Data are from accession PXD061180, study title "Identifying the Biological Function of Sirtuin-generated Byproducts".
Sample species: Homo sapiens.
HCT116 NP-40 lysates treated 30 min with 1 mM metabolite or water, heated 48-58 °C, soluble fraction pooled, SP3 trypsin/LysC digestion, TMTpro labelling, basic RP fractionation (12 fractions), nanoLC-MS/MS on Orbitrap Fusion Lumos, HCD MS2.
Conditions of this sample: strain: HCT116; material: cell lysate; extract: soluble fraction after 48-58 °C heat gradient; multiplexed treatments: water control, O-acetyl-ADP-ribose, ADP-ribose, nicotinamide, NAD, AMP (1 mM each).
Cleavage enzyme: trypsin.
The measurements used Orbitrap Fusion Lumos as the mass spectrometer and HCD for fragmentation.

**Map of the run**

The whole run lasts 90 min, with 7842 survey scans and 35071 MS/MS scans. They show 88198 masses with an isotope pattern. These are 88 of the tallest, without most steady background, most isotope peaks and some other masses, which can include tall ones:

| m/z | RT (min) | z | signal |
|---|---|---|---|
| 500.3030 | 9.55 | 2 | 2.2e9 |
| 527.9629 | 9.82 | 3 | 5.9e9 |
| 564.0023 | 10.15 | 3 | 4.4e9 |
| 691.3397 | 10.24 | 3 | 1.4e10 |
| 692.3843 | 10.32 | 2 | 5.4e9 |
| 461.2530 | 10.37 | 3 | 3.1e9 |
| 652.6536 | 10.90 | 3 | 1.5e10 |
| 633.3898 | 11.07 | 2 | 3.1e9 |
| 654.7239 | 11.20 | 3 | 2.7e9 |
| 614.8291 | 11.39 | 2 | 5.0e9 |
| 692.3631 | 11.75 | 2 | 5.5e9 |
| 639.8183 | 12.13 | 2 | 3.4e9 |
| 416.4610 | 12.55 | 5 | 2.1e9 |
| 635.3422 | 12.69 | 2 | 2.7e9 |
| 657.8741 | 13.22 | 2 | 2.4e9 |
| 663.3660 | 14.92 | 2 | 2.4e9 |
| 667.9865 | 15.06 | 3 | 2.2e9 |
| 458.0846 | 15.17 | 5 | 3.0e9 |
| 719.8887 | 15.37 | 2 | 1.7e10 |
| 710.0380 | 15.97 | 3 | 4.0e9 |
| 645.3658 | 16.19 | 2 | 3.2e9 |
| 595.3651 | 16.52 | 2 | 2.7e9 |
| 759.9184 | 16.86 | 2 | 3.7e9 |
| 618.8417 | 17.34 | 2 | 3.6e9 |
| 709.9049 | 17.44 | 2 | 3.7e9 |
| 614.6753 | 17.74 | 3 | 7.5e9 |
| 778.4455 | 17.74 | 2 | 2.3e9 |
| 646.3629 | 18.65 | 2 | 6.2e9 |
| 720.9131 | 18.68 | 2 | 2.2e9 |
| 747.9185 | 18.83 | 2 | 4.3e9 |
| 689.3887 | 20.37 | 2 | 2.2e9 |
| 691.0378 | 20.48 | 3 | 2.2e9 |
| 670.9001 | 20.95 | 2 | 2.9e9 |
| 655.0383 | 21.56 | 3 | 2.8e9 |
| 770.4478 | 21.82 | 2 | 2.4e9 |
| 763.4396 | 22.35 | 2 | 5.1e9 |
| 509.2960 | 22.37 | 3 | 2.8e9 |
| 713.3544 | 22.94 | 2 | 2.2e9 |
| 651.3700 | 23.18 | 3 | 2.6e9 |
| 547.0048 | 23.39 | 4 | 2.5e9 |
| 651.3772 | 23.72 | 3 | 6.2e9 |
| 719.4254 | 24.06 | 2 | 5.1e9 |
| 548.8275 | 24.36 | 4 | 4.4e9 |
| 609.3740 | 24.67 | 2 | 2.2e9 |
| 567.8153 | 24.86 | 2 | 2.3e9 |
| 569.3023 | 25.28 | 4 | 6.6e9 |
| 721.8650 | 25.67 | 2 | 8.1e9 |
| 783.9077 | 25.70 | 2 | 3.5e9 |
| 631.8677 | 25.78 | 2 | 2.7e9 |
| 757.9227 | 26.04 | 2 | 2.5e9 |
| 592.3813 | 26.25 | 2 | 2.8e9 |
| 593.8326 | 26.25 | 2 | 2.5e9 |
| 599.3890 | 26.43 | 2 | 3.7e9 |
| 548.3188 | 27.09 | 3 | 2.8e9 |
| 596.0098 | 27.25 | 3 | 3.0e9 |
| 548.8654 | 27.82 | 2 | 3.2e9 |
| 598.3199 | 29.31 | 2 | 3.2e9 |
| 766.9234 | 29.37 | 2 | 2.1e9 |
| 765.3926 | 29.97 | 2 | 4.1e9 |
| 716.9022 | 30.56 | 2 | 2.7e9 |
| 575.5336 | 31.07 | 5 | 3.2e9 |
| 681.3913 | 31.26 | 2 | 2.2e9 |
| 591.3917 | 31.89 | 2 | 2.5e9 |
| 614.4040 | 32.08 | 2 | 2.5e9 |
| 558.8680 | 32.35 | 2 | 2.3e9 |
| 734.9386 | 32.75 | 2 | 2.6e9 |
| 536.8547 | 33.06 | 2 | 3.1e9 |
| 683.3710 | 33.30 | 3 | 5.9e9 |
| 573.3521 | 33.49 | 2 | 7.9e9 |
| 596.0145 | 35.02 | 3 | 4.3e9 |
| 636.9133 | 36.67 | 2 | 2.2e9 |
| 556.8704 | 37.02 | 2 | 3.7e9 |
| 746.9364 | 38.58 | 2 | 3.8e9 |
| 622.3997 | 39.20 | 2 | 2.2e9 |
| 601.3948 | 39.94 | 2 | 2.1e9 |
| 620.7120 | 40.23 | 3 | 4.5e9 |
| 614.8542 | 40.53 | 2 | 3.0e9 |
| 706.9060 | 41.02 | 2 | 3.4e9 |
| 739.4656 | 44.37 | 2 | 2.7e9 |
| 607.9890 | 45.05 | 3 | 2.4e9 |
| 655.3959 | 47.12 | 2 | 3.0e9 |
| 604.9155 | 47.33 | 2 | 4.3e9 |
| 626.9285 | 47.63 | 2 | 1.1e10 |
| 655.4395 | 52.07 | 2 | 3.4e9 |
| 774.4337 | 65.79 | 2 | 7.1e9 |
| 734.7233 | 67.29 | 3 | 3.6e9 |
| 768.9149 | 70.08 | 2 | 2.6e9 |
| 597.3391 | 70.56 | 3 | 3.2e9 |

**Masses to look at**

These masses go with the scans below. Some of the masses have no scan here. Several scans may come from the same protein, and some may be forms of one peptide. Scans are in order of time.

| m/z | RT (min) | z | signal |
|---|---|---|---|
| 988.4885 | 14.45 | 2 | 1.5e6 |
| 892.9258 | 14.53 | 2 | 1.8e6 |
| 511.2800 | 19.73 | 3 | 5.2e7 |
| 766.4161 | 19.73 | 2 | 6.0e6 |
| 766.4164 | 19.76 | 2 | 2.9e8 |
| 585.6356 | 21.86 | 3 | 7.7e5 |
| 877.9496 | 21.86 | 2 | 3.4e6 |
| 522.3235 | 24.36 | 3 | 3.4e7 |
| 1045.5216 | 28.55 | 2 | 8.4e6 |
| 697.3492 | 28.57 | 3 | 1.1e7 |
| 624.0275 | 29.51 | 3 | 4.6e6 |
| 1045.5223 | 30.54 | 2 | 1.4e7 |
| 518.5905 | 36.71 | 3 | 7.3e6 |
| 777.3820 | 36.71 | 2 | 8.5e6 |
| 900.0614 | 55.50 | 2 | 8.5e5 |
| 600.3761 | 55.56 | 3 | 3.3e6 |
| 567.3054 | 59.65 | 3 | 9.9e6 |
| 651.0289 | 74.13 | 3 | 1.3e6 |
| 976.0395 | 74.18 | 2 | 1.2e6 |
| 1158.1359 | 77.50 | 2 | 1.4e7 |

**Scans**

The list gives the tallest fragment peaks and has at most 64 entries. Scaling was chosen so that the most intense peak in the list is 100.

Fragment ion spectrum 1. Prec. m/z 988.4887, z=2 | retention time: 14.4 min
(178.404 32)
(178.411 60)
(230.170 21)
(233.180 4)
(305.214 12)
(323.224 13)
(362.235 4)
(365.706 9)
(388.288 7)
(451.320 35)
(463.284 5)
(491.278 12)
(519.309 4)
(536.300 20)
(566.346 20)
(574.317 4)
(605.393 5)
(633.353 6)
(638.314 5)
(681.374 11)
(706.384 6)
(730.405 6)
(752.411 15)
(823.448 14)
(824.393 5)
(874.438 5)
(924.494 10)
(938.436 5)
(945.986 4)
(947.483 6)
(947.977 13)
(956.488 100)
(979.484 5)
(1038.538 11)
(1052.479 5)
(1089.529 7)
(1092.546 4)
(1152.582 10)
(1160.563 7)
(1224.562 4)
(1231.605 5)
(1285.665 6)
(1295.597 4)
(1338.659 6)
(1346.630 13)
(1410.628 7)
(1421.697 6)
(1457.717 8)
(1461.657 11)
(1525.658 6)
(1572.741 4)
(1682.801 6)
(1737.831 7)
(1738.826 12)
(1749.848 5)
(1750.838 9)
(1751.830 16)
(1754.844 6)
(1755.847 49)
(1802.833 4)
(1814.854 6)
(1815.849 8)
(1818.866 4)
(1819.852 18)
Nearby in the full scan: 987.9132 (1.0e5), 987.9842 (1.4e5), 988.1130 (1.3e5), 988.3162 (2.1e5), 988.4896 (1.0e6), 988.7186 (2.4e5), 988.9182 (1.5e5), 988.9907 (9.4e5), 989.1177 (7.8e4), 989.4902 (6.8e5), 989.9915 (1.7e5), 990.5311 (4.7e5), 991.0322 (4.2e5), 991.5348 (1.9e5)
Assignment: (tmtpro)-GEM(ox)WNNTAADDK(tmtpro)
Confidence in the match: very high, 99%
From: High mobility group protein B1 (HMGB1, P09429) (or a close relative)
Peak annotations:
(178.404 32) = ?
(178.411 60) = ?
(230.170 21) = ?
(233.180 4) = ?
(305.214 12) = intact tag
(323.224 13) = ?
(362.235 4) = b1
(365.706 9) = ?
(388.288 7) = ?
(451.320 35) = y1
(463.284 5) = a2
(491.278 12) = b2
(519.309 4) = ?
(536.300 20) = ?
(566.346 20) = y2
(574.317 4) = b3-CH4SO
(605.393 5) = ?
(633.353 6) = ?
(638.314 5) = b3
(681.374 11) = y3
(706.384 6) = ?
(730.405 6) = ?
(752.411 15) = y4
(823.448 14) = y5
(824.393 5) = b4
(874.438 5) = b5-CH4SO
(924.494 10) = y6
(938.436 5) = b5
(945.986 4) = ?
(947.483 6) = ?
(947.977 13) = ?
(956.488 100) = precursor-CH4SO²⁺
(979.484 5) = precursor-H2O²⁺
(1038.538 11) = y7
(1052.479 5) = b6
(1089.529 7) = b7-CH4SO
(1092.546 4) = ?
(1152.582 10) = y8
(1160.563 7) = b8-CH4SO
(1224.562 4) = b8
(1231.605 5) = b9-CH4SO
(1285.665 6) = ?
(1295.597 4) = b9
(1338.659 6) = y9
(1346.630 13) = b10-CH4SO
(1410.628 7) = b10
(1421.697 6) = y10-CH4SO
(1457.717 8) = ?
(1461.657 11) = b11-CH4SO
(1525.658 6) = b11
(1572.741 4) = ?
(1682.801 6) = ?
(1737.831 7) = ?
(1738.826 12) = ?
(1749.848 5) = ?
(1750.838 9) = ?
(1751.830 16) = ?
(1754.844 6) = ?
(1755.847 49) = ?
(1802.833 4) = ?
(1814.854 6) = ?
(1815.849 8) = ?
(1818.866 4) = ?
(1819.852 18) = ?

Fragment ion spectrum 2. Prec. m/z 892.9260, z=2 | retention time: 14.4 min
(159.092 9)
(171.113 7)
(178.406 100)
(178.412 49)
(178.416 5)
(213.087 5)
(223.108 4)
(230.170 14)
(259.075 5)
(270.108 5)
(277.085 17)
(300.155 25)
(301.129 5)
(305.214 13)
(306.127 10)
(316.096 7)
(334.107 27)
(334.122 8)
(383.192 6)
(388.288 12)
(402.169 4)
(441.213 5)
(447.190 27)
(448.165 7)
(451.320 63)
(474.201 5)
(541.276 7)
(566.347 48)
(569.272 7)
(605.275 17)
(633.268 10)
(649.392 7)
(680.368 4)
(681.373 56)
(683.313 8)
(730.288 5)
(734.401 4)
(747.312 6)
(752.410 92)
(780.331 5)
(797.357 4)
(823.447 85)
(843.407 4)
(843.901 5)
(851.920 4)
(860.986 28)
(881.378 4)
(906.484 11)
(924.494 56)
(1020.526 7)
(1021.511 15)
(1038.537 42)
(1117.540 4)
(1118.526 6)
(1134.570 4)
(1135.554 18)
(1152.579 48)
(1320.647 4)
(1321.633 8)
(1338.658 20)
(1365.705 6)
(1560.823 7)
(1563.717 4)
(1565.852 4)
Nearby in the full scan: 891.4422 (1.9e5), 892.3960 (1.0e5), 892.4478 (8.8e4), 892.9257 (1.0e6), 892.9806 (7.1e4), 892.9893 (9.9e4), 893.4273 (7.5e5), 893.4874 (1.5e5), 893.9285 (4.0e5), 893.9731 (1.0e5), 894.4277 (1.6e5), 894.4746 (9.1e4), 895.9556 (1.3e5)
Compared with scan 1, this peptide measures about 191.13 Da lighter. Recurring here: that scan's y2, y3, y4, y5, y6, y7, y8 and y9. Moved by the same mass: that scan's b1 to 171.113 (b2 here), b2 to 300.155 (b3 here), b3 to 447.190 (b4 here), b4 to 633.268 (b5 here), b5 to 747.312 (b6 here).
Assignment: LGEM(ox)WNNTAADDK(tmtpro)
Confidence in the match: very high, 99%
From: High mobility group protein B1 (HMGB1, P09429) (or a close relative)
Peak annotations:
(159.092 9) = imm. W
(171.113 7) = b2
(178.406 100) = ?
(178.412 49) = ?
(178.416 5) = ?
(213.087 5) = ?
(223.108 4) = ?
(230.170 14) = ?
(259.075 5) = EM(ox)-H2O internal
(270.108 5) = ?
(277.085 17) = EM(ox) internal
(300.155 25) = b3
(301.129 5) = WN internal
(305.214 13) = intact tag
(306.127 10) = M(ox)W-CO internal
(316.096 7) = GEM(ox)-H2O internal
(334.107 27) = GEM(ox) internal
(334.122 8) = M(ox)W internal
(383.192 6) = b4-CH4SO
(388.288 12) = ?
(402.169 4) = ?
(441.213 5) = ?
(447.190 27) = b4
(448.165 7) = M(ox)WN internal
(451.320 63) = y1
(474.201 5) = ?
(541.276 7) = ?
(566.347 48) = y2
(569.272 7) = b5-CH4SO
(605.275 17) = a5
(633.268 10) = b5
(649.392 7) = ?
(680.368 4) = ?
(681.373 56) = y3
(683.313 8) = b6-CH4SO
(730.288 5) = b6-NH3
(734.401 4) = y4-H2O
(747.312 6) = b6
(752.410 92) = y4
(780.331 5) = ?
(797.357 4) = b7-CH4SO
(823.447 85) = y5
(843.407 4) = ?
(843.901 5) = ?
(851.920 4) = ?
(860.986 28) = ?
(881.378 4) = ?
(906.484 11) = y6-H2O
(924.494 56) = y6
(1020.526 7) = y7-H2O
(1021.511 15) = y7-NH3
(1038.537 42) = y7
(1117.540 4) = ?
(1118.526 6) = ?
(1134.570 4) = y8-H2O
(1135.554 18) = y8-NH3
(1152.579 48) = y8
(1320.647 4) = y9-H2O
(1321.633 8) = y9-NH3
(1338.658 20) = y9
(1365.705 6) = ?
(1560.823 7) = ?
(1563.717 4) = ?
(1565.852 4) = ?

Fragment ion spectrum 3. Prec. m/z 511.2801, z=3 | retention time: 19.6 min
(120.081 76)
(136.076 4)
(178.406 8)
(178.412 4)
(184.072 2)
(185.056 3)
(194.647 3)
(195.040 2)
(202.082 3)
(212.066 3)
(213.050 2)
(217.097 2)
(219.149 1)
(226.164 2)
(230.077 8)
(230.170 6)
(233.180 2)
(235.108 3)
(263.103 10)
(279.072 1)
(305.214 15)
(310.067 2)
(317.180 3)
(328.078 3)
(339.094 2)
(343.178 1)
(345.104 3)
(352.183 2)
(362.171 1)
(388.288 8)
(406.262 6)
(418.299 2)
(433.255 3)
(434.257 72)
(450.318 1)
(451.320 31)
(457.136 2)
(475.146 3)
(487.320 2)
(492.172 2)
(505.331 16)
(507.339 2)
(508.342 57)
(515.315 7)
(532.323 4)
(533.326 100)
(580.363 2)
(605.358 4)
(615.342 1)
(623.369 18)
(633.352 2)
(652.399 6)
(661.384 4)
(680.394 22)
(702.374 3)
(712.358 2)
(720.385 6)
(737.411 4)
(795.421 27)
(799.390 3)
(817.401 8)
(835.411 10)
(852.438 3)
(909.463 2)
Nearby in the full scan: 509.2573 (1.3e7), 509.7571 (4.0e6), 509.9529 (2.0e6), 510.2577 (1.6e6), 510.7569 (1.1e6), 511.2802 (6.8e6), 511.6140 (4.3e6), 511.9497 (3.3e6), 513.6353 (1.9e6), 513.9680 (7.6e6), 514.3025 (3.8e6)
Assignment: (tmtpro)-EVFDNDGK(tmtpro)
Confidence in the match: very high, 99%
From: Protein phosphatase 3 catalytic subunit alpha (PPP3CA, Q08209)
Peak annotations:
(120.081 76) = imm. F
(136.076 4) = ?
(178.406 8) = ?
(178.412 4) = ?
(184.072 2) = ?
(185.056 3) = ?
(194.647 3) = ?
(195.040 2) = ?
(202.082 3) = DN-CO internal
(212.066 3) = ?
(213.050 2) = ?
(217.097 2) = ?
(219.149 1) = ?
(226.164 2) = y1²⁺
(230.077 8) = DN internal
(230.170 6) = ?
(233.180 2) = ?
(235.108 3) = FD-CO internal
(263.103 10) = FD internal
(279.072 1) = ?
(305.214 15) = intact tag
(310.067 2) = ?
(317.180 3) = ?
(328.078 3) = ?
(339.094 2) = ?
(343.178 1) = ?
(345.104 3) = DND internal
(352.183 2) = ?
(362.171 1) = VFD internal
(388.288 8) = ?
(406.262 6) = a1
(418.299 2) = ?
(433.255 3) = ?
(434.257 72) = b1
(450.318 1) = ?
(451.320 31) = y1
(457.136 2) = ?
(475.146 3) = ?
(487.320 2) = ?
(492.172 2) = FDND internal
(505.331 16) = a2
(507.339 2) = ?
(508.342 57) = y2
(515.315 7) = b2-H2O
(532.323 4) = ?
(533.326 100) = b2
(580.363 2) = ?
(605.358 4) = y3-H2O
(615.342 1) = ?
(623.369 18) = y3
(633.352 2) = ?
(652.399 6) = a3
(661.384 4) = ?
(680.394 22) = b3
(702.374 3) = ?
(712.358 2) = ?
(720.385 6) = y4-NH3
(737.411 4) = y4
(795.421 27) = b4
(799.390 3) = ?
(817.401 8) = ?
(835.411 10) = y5-NH3
(852.438 3) = y5
(909.463 2) = b5

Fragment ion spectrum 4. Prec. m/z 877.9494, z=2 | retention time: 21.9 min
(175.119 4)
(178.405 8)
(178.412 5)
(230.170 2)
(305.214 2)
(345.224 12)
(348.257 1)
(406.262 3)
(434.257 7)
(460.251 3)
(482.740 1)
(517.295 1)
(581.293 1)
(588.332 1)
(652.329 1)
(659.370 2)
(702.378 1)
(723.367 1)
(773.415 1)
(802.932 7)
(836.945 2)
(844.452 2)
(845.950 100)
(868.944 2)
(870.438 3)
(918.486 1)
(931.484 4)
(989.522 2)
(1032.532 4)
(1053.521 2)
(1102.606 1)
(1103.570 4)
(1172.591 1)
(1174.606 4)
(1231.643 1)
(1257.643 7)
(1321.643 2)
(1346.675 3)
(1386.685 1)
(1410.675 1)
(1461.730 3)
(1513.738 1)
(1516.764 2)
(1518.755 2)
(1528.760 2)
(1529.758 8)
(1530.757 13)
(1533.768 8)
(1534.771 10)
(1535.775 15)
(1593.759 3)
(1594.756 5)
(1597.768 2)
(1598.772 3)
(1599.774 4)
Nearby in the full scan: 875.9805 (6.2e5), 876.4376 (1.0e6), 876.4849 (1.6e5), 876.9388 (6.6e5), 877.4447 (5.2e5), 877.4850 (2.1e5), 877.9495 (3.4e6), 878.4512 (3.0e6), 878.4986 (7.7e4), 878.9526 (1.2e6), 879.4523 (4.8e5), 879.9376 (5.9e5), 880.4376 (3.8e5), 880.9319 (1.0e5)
Assignment: (tmtpro)-EM(ox)AATSAAIEDAVR
Confidence in the match: very high, 99%
From: Huntingtin-interacting protein 1-related protein (HIP1R, O75146)
Peak annotations:
(175.119 4) = y1
(178.405 8) = ?
(178.412 5) = ?
(230.170 2) = ?
(305.214 2) = intact tag
(345.224 12) = y3
(348.257 1) = ?
(406.262 3) = a1
(434.257 7) = b1
(460.251 3) = y4
(482.740 1) = ?
(517.295 1) = b2-CH4SO
(581.293 1) = b2
(588.332 1) = b3-CH4SO
(652.329 1) = b3
(659.370 2) = b4-CH4SO
(702.378 1) = y6
(723.367 1) = b4
(773.415 1) = y7
(802.932 7) = ?
(836.945 2) = ?
(844.452 2) = y8
(845.950 100) = precursor-CH4SO²⁺
(868.944 2) = precursor-H2O²⁺
(870.438 3) = ?
(918.486 1) = b7-CH4SO
(931.484 4) = y9
(989.522 2) = b8-CH4SO
(1032.532 4) = y10
(1053.521 2) = b8
(1102.606 1) = b9-CH4SO
(1103.570 4) = y11
(1172.591 1) = ?
(1174.606 4) = y12
(1231.643 1) = b10-CH4SO
(1257.643 7) = y13-CH4SO
(1321.643 2) = y13
(1346.675 3) = b11-CH4SO
(1386.685 1) = ?
(1410.675 1) = b11
(1461.730 3) = ?
(1513.738 1) = ?
(1516.764 2) = ?
(1518.755 2) = ?
(1528.760 2) = ?
(1529.758 8) = ?
(1530.757 13) = ?
(1533.768 8) = ?
(1534.771 10) = ?
(1535.775 15) = ?
(1593.759 3) = ?
(1594.756 5) = ?
(1597.768 2) = ?
(1598.772 3) = ?
(1599.774 4) = ?

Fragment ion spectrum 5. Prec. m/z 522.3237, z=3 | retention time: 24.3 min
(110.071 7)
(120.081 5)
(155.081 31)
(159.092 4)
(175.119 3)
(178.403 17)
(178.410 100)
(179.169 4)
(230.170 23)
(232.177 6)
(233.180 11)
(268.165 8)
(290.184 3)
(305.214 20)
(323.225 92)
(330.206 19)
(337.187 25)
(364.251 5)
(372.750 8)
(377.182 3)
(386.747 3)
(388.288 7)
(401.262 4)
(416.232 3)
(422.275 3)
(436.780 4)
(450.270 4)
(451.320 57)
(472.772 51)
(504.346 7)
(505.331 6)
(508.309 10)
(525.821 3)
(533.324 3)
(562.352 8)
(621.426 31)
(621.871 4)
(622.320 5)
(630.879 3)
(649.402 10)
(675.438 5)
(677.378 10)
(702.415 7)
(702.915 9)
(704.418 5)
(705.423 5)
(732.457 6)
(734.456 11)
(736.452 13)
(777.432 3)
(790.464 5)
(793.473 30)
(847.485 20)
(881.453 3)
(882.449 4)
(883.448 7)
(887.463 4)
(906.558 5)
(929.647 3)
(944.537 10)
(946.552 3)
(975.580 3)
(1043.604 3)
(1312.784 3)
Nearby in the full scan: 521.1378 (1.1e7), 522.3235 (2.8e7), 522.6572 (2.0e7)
Assignment: (tmtpro)-PGLSIGDVAK(tmtpro)
Confidence in the match: high, 85%
Alternatives: (tmtpro)-PGISIGDVAK(tmtpro), very low, 10%
From: High mobility group protein B1 (HMGB1, P09429) (or a close relative)
Peak annotations (first sequence):
(110.071 7) = ?
(120.081 5) = ?
(155.081 31) = ?
(159.092 4) = ?
(175.119 3) = ?
(178.403 17) = ?
(178.410 100) = ?
(179.169 4) = ?
(230.170 23) = ?
(232.177 6) = ?
(233.180 11) = ?
(268.165 8) = ?
(290.184 3) = ?
(305.214 20) = intact tag
(323.225 92) = ?
(330.206 19) = ?
(337.187 25) = ?
(364.251 5) = ?
(372.750 8) = ?
(377.182 3) = ?
(386.747 3) = ?
(388.288 7) = ?
(401.262 4) = ?
(416.232 3) = ?
(422.275 3) = ?
(436.780 4) = ?
(450.270 4) = ?
(451.320 57) = y1
(472.772 51) = ?
(504.346 7) = y2-H2O
(505.331 6) = y2-NH3
(508.309 10) = ?
(525.821 3) = ?
(533.324 3) = ?
(562.352 8) = ?
(621.426 31) = y3
(621.871 4) = ?
(622.320 5) = ?
(630.879 3) = ?
(649.402 10) = ?
(675.438 5) = ?
(677.378 10) = ?
(702.415 7) = ?
(702.915 9) = ?
(704.418 5) = ?
(705.423 5) = ?
(732.457 6) = ?
(734.456 11) = ?
(736.452 13) = y4
(777.432 3) = ?
(790.464 5) = ?
(793.473 30) = y5
(847.485 20) = ?
(881.453 3) = ?
(882.449 4) = ?
(883.448 7) = ?
(887.463 4) = ?
(906.558 5) = y6
(929.647 3) = ?
(944.537 10) = b7
(946.552 3) = ?
(975.580 3) = y7-H2O
(1043.604 3) = b8
(1312.784 3) = ?

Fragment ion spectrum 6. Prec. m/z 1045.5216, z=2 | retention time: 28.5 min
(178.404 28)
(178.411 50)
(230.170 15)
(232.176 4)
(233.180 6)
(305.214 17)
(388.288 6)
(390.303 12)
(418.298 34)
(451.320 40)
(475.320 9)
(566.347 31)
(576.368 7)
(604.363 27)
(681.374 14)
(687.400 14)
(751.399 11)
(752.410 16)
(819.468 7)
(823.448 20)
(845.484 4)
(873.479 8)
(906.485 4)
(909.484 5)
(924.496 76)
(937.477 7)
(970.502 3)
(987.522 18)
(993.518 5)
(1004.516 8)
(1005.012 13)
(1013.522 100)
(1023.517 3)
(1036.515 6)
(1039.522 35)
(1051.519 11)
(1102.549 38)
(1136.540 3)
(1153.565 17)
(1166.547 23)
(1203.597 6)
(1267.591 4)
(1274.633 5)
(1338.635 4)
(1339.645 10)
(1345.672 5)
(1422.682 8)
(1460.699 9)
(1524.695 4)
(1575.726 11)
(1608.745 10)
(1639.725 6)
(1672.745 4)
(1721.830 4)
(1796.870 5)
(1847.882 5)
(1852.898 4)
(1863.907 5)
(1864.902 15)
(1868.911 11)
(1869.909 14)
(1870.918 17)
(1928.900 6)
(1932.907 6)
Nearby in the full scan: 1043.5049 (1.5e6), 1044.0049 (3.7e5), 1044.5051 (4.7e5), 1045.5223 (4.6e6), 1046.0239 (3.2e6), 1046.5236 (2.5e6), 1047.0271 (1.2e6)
Relative to scan 2, the neutral mass is about 305.19 Da heavier. Recurring here: scan 2's y1, y2, y3, y4, y5 and y6.
Assignment: (tmtpro)-LGEM(ox)WNN(deam)TAADDK(tmtpro)
Confidence in the match: very high, 99%
From: High mobility group protein B1 (HMGB1, P09429) (or a close relative)
Peak annotations:
(178.404 28) = ?
(178.411 50) = ?
(230.170 15) = ?
(232.176 4) = ?
(233.180 6) = ?
(305.214 17) = intact tag
(388.288 6) = ?
(390.303 12) = a1
(418.298 34) = b1
(451.320 40) = y1
(475.320 9) = b2
(566.347 31) = y2
(576.368 7) = a3
(604.363 27) = b3
(681.374 14) = y3
(687.400 14) = b4-CH4SO
(751.399 11) = b4
(752.410 16) = y4
(819.468 7) = ?
(823.448 20) = y5
(845.484 4) = ?
(873.479 8) = b5-CH4SO
(906.485 4) = y6-H2O
(909.484 5) = a5
(924.496 76) = y6
(937.477 7) = b5
(970.502 3) = ?
(987.522 18) = b6-CH4SO
(993.518 5) = ?
(1004.516 8) = ?
(1005.012 13) = ?
(1013.522 100) = precursor-CH4SO²⁺
(1023.517 3) = ?
(1036.515 6) = precursor-H2O²⁺
(1039.522 35) = y7
(1051.519 11) = b6
(1102.549 38) = b7-CH4SO
(1136.540 3) = y8-NH3
(1153.565 17) = y8
(1166.547 23) = b7
(1203.597 6) = b8-CH4SO
(1267.591 4) = b8
(1274.633 5) = b9-CH4SO
(1338.635 4) = b9
(1339.645 10) = y9
(1345.672 5) = b10-CH4SO
(1422.682 8) = y10-CH4SO
(1460.699 9) = b11-CH4SO
(1524.695 4) = b11
(1575.726 11) = b12-CH4SO
(1608.745 10) = y12-CH4SO
(1639.725 6) = b12
(1672.745 4) = y12
(1721.830 4) = ?
(1796.870 5) = ?
(1847.882 5) = ?
(1852.898 4) = ?
(1863.907 5) = ?
(1864.902 15) = ?
(1868.911 11) = ?
(1869.909 14) = ?
(1870.918 17) = ?
(1928.900 6) = ?
(1932.907 6) = ?

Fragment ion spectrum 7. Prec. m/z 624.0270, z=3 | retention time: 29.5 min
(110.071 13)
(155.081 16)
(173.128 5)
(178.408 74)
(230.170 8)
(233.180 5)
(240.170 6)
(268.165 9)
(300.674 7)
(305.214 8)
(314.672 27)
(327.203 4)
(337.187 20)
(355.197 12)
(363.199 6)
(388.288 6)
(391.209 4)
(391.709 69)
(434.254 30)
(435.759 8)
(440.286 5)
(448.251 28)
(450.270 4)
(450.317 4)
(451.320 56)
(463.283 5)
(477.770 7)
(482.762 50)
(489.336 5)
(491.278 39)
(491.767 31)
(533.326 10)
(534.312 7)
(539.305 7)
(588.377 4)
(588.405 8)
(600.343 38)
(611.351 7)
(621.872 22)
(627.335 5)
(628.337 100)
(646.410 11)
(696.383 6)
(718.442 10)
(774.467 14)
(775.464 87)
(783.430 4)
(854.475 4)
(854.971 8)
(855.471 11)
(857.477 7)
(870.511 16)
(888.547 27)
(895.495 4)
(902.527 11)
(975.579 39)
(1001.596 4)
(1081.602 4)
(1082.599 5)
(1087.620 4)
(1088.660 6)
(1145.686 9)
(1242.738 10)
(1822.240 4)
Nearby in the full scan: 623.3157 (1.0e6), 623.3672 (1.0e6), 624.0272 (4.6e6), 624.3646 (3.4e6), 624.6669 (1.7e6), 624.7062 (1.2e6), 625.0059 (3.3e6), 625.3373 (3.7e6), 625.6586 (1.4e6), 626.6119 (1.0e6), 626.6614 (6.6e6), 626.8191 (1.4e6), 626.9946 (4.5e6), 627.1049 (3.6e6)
Assignment: (tmtpro)-GEHPGLSIGD(-h2o)VAK(tmtpro)
Confidence in the match: high, 85%
From: High mobility group protein B1 (HMGB1, P09429) (or a close relative)
Peak annotations:
(110.071 13) = imm. H
(155.081 16) = PG internal
(173.128 5) = ?
(178.408 74) = ?
(230.170 8) = ?
(233.180 5) = ?
(240.170 6) = ?
(268.165 9) = PGL internal
(300.674 7) = ?
(305.214 8) = intact tag
(314.672 27) = b3²⁺
(327.203 4) = ?
(337.187 20) = ?
(355.197 12) = PGLS internal
(363.199 6) = b4²⁺
(388.288 6) = ?
(391.209 4) = ?
(391.709 69) = b5²⁺
(434.254 30) = ?
(435.759 8) = ?
(440.286 5) = ?
(448.251 28) = b6²⁺
(450.270 4) = ?
(450.317 4) = ?
(451.320 56) = y1
(463.283 5) = a2
(477.770 7) = ?
(482.762 50) = b7-H2O²⁺
(489.336 5) = ?
(491.278 39) = b2
(491.767 31) = b7²⁺
(533.326 10) = ?
(534.312 7) = ?
(539.305 7) = b8-H2O²⁺
(588.377 4) = ?
(588.405 8) = ?
(600.343 38) = a3
(611.351 7) = ?
(621.872 22) = y10²⁺
(627.335 5) = ?
(628.337 100) = b3
(646.410 11) = ?
(696.383 6) = ?
(718.442 10) = y4
(774.467 14) = ?
(775.464 87) = y5
(783.430 4) = ?
(854.475 4) = ?
(854.971 8) = ?
(855.471 11) = ?
(857.477 7) = ?
(870.511 16) = ?
(888.547 27) = y6
(895.495 4) = b6
(902.527 11) = ?
(975.579 39) = y7
(1001.596 4) = ?
(1081.602 4) = ?
(1082.599 5) = ?
(1087.620 4) = ?
(1088.660 6) = y8
(1145.686 9) = y9
(1242.738 10) = y10
(1822.240 4) = ?

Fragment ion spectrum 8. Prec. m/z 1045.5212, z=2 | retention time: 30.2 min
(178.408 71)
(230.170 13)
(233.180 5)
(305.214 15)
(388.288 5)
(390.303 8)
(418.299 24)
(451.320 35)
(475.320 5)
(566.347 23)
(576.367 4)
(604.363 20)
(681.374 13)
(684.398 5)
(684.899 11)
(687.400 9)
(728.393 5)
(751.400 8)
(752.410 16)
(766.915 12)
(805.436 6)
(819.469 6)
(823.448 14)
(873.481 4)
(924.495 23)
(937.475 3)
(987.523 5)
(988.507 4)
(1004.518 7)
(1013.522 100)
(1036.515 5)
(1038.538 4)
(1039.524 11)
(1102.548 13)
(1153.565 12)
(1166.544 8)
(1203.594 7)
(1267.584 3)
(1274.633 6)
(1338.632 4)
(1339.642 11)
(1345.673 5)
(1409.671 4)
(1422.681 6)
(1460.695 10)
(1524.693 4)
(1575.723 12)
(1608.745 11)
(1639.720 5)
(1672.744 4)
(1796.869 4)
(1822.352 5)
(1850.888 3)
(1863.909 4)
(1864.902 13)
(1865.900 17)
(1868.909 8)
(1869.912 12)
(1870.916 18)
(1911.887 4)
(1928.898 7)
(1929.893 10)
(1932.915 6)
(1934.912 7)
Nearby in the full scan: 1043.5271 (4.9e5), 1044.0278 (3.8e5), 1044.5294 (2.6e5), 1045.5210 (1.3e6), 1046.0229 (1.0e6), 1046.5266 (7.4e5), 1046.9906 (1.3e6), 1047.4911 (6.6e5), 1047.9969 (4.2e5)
Same precursor as scan 6, but 2 min later. Recurring here: scan 6's y3, y4, y5, y6, y7, y8, y9 and y12.
Assignment: (tmtpro)-LGEM(ox)WNN(deam)TAADDK(tmtpro)
Confidence in the match: moderate, 80%
Alternatives: (tmtpro)-LGEM(ox)WN(deam)NTAADDK(tmtpro), very low, 20%
From: High mobility group protein B1 (HMGB1, P09429) (or a close relative)
Peak annotations (first sequence):
(178.408 71) = ?
(230.170 13) = ?
(233.180 5) = ?
(305.214 15) = intact tag
(388.288 5) = ?
(390.303 8) = a1
(418.299 24) = b1
(451.320 35) = y1
(475.320 5) = b2
(566.347 23) = y2
(576.367 4) = a3
(604.363 20) = b3
(681.374 13) = y3
(684.398 5) = ?
(684.899 11) = ?
(687.400 9) = b4-CH4SO
(728.393 5) = ?
(751.400 8) = b4
(752.410 16) = y4
(766.915 12) = ?
(805.436 6) = y5-H2O
(819.469 6) = ?
(823.448 14) = y5
(873.481 4) = b5-CH4SO
(924.495 23) = y6
(937.475 3) = b5
(987.523 5) = b6-CH4SO
(988.507 4) = ?
(1004.518 7) = ?
(1013.522 100) = precursor-CH4SO²⁺
(1036.515 5) = precursor-H2O²⁺
(1038.538 4) = ?
(1039.524 11) = y7
(1102.548 13) = b7-CH4SO
(1153.565 12) = y8
(1166.544 8) = b7
(1203.594 7) = b8-CH4SO
(1267.584 3) = b8
(1274.633 6) = b9-CH4SO
(1338.632 4) = b9
(1339.642 11) = y9
(1345.673 5) = b10-CH4SO
(1409.671 4) = b10
(1422.681 6) = y10-CH4SO
(1460.695 10) = b11-CH4SO
(1524.693 4) = b11
(1575.723 12) = b12-CH4SO
(1608.745 11) = y12-CH4SO
(1639.720 5) = b12
(1672.744 4) = y12
(1796.869 4) = ?
(1822.352 5) = ?
(1850.888 3) = ?
(1863.909 4) = ?
(1864.902 13) = ?
(1865.900 17) = ?
(1868.909 8) = ?
(1869.912 12) = ?
(1870.916 18) = ?
(1911.887 4) = ?
(1928.898 7) = ?
(1929.893 10) = ?
(1932.915 6) = ?
(1934.912 7) = ?

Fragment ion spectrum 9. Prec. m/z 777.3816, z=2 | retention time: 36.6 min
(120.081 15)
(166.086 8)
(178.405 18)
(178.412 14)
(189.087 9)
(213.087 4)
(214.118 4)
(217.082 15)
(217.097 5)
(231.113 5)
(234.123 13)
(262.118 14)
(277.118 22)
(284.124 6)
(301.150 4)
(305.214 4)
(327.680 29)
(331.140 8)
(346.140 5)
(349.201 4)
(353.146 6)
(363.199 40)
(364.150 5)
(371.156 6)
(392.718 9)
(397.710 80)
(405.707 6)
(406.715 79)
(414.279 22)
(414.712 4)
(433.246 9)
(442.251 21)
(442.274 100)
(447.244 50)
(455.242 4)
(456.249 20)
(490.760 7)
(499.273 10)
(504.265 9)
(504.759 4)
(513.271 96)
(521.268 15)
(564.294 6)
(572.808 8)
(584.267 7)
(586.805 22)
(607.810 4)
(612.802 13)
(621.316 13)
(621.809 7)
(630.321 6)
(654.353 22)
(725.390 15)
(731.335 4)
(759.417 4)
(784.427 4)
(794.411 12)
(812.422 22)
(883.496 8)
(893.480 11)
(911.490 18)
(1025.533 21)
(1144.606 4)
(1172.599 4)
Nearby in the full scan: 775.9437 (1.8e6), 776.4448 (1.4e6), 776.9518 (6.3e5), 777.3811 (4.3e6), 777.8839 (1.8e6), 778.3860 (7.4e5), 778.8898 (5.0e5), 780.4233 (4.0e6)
Assignment: (tmtpro)-HPDASVNFSEF
Confidence in the match: very high, 99%
From: High mobility group protein B1 (HMGB1, P09429)
Peak annotations:
(120.081 15) = imm. F
(166.086 8) = y1
(178.405 18) = ?
(178.412 14) = ?
(189.087 9) = SE-CO internal
(213.087 4) = PD internal
(214.118 4) = VN internal
(217.082 15) = SE internal
(217.097 5) = ?
(231.113 5) = ?
(234.123 13) = NF-CO internal
(262.118 14) = NF internal
(277.118 22) = y2-H2O
(284.124 6) = PDA internal
(301.150 4) = SVN internal
(305.214 4) = intact tag
(327.680 29) = ?
(331.140 8) = ?
(346.140 5) = ?
(349.201 4) = ?
(353.146 6) = ?
(363.199 40) = ?
(364.150 5) = y3-H2O
(371.156 6) = PDAS internal
(392.718 9) = ?
(397.710 80) = b5-H2O²⁺
(405.707 6) = ?
(406.715 79) = b5²⁺
(414.279 22) = a1
(414.712 4) = ?
(433.246 9) = ?
(442.251 21) = ?
(442.274 100) = b1
(447.244 50) = b6-H2O²⁺
(455.242 4) = ?
(456.249 20) = b6²⁺
(490.760 7) = ?
(499.273 10) = ?
(504.265 9) = b7-H2O²⁺
(504.759 4) = b7-NH3²⁺
(513.271 96) = b7²⁺
(521.268 15) = ?
(564.294 6) = ?
(572.808 8) = ?
(584.267 7) = PDASVN internal
(586.805 22) = b8²⁺
(607.810 4) = ?
(612.802 13) = ?
(621.316 13) = b9-H2O²⁺
(621.809 7) = b9-NH3²⁺
(630.321 6) = b9²⁺
(654.353 22) = b3
(725.390 15) = b4
(731.335 4) = ?
(759.417 4) = ?
(784.427 4) = a5
(794.411 12) = b5-H2O
(812.422 22) = b5
(883.496 8) = a6
(893.480 11) = b6-H2O
(911.490 18) = b6
(1025.533 21) = b7
(1144.606 4) = a8
(1172.599 4) = b8

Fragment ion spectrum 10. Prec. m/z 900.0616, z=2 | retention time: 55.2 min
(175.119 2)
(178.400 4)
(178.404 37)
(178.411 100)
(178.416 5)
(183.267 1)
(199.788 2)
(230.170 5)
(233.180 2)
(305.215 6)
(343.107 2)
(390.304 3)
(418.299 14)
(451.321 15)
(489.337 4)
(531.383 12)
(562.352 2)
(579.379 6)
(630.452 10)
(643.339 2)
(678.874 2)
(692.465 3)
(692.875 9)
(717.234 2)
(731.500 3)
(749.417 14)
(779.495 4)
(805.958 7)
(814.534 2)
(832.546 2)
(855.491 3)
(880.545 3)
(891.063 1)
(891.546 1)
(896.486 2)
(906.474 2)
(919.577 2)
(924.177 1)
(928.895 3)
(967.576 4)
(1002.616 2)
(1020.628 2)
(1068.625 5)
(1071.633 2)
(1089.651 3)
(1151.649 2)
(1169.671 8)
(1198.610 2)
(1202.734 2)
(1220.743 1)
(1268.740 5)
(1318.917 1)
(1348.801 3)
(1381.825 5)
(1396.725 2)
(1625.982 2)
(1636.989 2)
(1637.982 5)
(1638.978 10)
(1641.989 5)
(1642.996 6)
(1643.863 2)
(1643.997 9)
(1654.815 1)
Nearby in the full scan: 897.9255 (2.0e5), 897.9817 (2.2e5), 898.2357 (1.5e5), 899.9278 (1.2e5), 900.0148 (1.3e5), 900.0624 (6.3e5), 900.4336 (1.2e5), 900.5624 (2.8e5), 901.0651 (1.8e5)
Assignment: (tmtpro)-LLVTTSTSLQK(tmtpro)
Confidence in the match: very high, 99%
From: Huntingtin-interacting protein 1-related protein (HIP1R, O75146)
Peak annotations:
(175.119 2) = ?
(178.400 4) = ?
(178.404 37) = ?
(178.411 100) = ?
(178.416 5) = ?
(183.267 1) = ?
(199.788 2) = ?
(230.170 5) = ?
(233.180 2) = ?
(305.215 6) = intact tag
(343.107 2) = ?
(390.304 3) = a1
(418.299 14) = b1
(451.321 15) = y1
(489.337 4) = ?
(531.383 12) = b2
(562.352 2) = y2-NH3
(579.379 6) = y2
(630.452 10) = b3
(643.339 2) = ?
(678.874 2) = ?
(692.465 3) = y3
(692.875 9) = ?
(717.234 2) = ?
(731.500 3) = b4
(749.417 14) = ?
(779.495 4) = y4
(805.958 7) = ?
(814.534 2) = b5-H2O
(832.546 2) = b5
(855.491 3) = ?
(880.545 3) = y5
(891.063 1) = precursor-H2O²⁺
(891.546 1) = precursor-NH3²⁺
(896.486 2) = ?
(906.474 2) = ?
(919.577 2) = b6
(924.177 1) = ?
(928.895 3) = ?
(967.576 4) = y6
(1002.616 2) = b7-H2O
(1020.628 2) = b7
(1068.625 5) = y7
(1071.633 2) = ?
(1089.651 3) = b8-H2O
(1151.649 2) = ?
(1169.671 8) = y8
(1198.610 2) = ?
(1202.734 2) = b9-H2O
(1220.743 1) = b9
(1268.740 5) = y9
(1318.917 1) = ?
(1348.801 3) = b10
(1381.825 5) = y10
(1396.725 2) = ?
(1625.982 2) = ?
(1636.989 2) = ?
(1637.982 5) = ?
(1638.978 10) = ?
(1641.989 5) = ?
(1642.996 6) = ?
(1643.863 2) = ?
(1643.997 9) = ?
(1654.815 1) = ?

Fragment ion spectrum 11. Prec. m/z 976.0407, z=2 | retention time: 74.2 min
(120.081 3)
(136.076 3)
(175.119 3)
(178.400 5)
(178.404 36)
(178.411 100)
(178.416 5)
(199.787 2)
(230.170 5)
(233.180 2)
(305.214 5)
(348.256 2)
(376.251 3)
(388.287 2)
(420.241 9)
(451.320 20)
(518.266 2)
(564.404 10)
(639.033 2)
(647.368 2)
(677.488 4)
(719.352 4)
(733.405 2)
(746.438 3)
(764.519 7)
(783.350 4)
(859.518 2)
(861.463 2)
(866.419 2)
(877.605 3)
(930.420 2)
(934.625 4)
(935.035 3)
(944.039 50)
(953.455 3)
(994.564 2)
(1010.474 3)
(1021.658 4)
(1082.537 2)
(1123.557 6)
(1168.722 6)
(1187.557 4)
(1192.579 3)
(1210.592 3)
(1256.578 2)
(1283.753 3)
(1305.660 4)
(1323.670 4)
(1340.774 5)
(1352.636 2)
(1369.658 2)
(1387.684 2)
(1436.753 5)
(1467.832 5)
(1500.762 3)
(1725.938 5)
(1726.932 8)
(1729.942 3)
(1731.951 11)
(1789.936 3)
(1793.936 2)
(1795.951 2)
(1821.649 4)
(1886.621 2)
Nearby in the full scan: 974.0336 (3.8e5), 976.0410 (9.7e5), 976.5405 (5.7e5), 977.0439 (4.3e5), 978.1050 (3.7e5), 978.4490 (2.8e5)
Assignment: (tmtpro)-DTM(ox)DFSGLSLIK(tmtpro)
Confidence in the match: very high, 99%
From: Huntingtin-interacting protein 1-related protein (HIP1R, O75146)
Peak annotations:
(120.081 3) = imm. F
(136.076 3) = ?
(175.119 3) = ?
(178.400 5) = ?
(178.404 36) = ?
(178.411 100) = ?
(178.416 5) = ?
(199.787 2) = ?
(230.170 5) = ?
(233.180 2) = ?
(305.214 5) = intact tag
(348.256 2) = ?
(376.251 3) = ?
(388.287 2) = ?
(420.241 9) = b1
(451.320 20) = y1
(518.266 2) = ?
(564.404 10) = y2
(639.033 2) = ?
(647.368 2) = ?
(677.488 4) = y3
(719.352 4) = b4-CH4SO
(733.405 2) = ?
(746.438 3) = ?
(764.519 7) = y4
(783.350 4) = b4
(859.518 2) = ?
(861.463 2) = ?
(866.419 2) = b5-CH4SO
(877.605 3) = y5
(930.420 2) = b5
(934.625 4) = y6
(935.035 3) = ?
(944.039 50) = precursor-CH4SO²⁺
(953.455 3) = b6-CH4SO
(994.564 2) = ?
(1010.474 3) = b7-CH4SO
(1021.658 4) = y7
(1082.537 2) = ?
(1123.557 6) = b8-CH4SO
(1168.722 6) = y8
(1187.557 4) = b8
(1192.579 3) = ?
(1210.592 3) = b9-CH4SO
(1256.578 2) = b9-H2O
(1283.753 3) = y9
(1305.660 4) = ?
(1323.670 4) = b10-CH4SO
(1340.774 5) = ?
(1352.636 2) = ?
(1369.658 2) = b10-H2O
(1387.684 2) = b10
(1436.753 5) = b11-CH4SO
(1467.832 5) = y11-CH4SO
(1500.762 3) = b11
(1725.938 5) = ?
(1726.932 8) = ?
(1729.942 3) = ?
(1731.951 11) = ?
(1789.936 3) = ?
(1793.936 2) = ?
(1795.951 2) = ?
(1821.649 4) = ?
(1886.621 2) = ?

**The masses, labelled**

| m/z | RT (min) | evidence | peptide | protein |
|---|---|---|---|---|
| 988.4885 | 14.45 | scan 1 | (tmtpro)-GEM(ox)WNNTAADDK(tmtpro) | HMGB1 (or a close relative) |
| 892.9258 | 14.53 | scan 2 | LGEM(ox)WNNTAADDK(tmtpro) | HMGB1 (or a close relative) |
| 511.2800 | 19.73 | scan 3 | (tmtpro)-EVFDNDGK(tmtpro) | PPP3CA |
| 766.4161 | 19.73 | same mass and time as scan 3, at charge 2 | (tmtpro)-EVFDNDGK(tmtpro) | PPP3CA |
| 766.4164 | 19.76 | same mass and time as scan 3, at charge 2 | (tmtpro)-EVFDNDGK(tmtpro) | PPP3CA |
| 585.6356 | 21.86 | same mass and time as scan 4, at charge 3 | (tmtpro)-EM(ox)AATSAAIEDAVR | HIP1R |
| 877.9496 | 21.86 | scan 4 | (tmtpro)-EM(ox)AATSAAIEDAVR | HIP1R |
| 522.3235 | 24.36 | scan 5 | (tmtpro)-PGLSIGDVAK(tmtpro) | HMGB1 (or a close relative) |
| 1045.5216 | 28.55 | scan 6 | (tmtpro)-LGEM(ox)WNN(deam)TAADDK(tmtpro) | HMGB1 (or a close relative) |
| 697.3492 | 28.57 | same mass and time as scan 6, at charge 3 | (tmtpro)-LGEM(ox)WNN(deam)TAADDK(tmtpro) | HMGB1 (or a close relative) |
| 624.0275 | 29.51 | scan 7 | (tmtpro)-GEHPGLSIGD(-h2o)VAK(tmtpro) | HMGB1 (or a close relative) |
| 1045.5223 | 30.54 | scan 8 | (tmtpro)-LGEM(ox)WNN(deam)TAADDK(tmtpro) (site uncertain) | HMGB1 (or a close relative) |
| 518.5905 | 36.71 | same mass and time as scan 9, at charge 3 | (tmtpro)-HPDASVNFSEF | HMGB1 |
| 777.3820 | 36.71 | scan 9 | (tmtpro)-HPDASVNFSEF | HMGB1 |
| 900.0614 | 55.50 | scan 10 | (tmtpro)-LLVTTSTSLQK(tmtpro) | HIP1R |
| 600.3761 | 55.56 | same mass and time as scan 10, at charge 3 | (tmtpro)-LLVTTSTSLQK(tmtpro) | HIP1R |
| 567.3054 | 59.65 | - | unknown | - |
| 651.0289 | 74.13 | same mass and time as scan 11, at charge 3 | (tmtpro)-DTM(ox)DFSGLSLIK(tmtpro) | HIP1R |
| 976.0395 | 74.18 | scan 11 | (tmtpro)-DTM(ox)DFSGLSLIK(tmtpro) | HIP1R |
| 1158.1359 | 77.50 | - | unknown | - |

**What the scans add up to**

- Scans 1, 2, 5, 6, 7, 8 and 9: 5 peptides of High mobility group protein B1 (HMGB1, P09429). These scans cover residues 31-41, 115-127 and 129-141 of its 215 residues. 4 of the peptides could also come from a close relative.
- Scans 4, 10 and 11: 3 peptides of Huntingtin-interacting protein 1-related protein (HIP1R, O75146). These scans cover residues 786-799, 836-846 and 964-975 of its 1068 residues.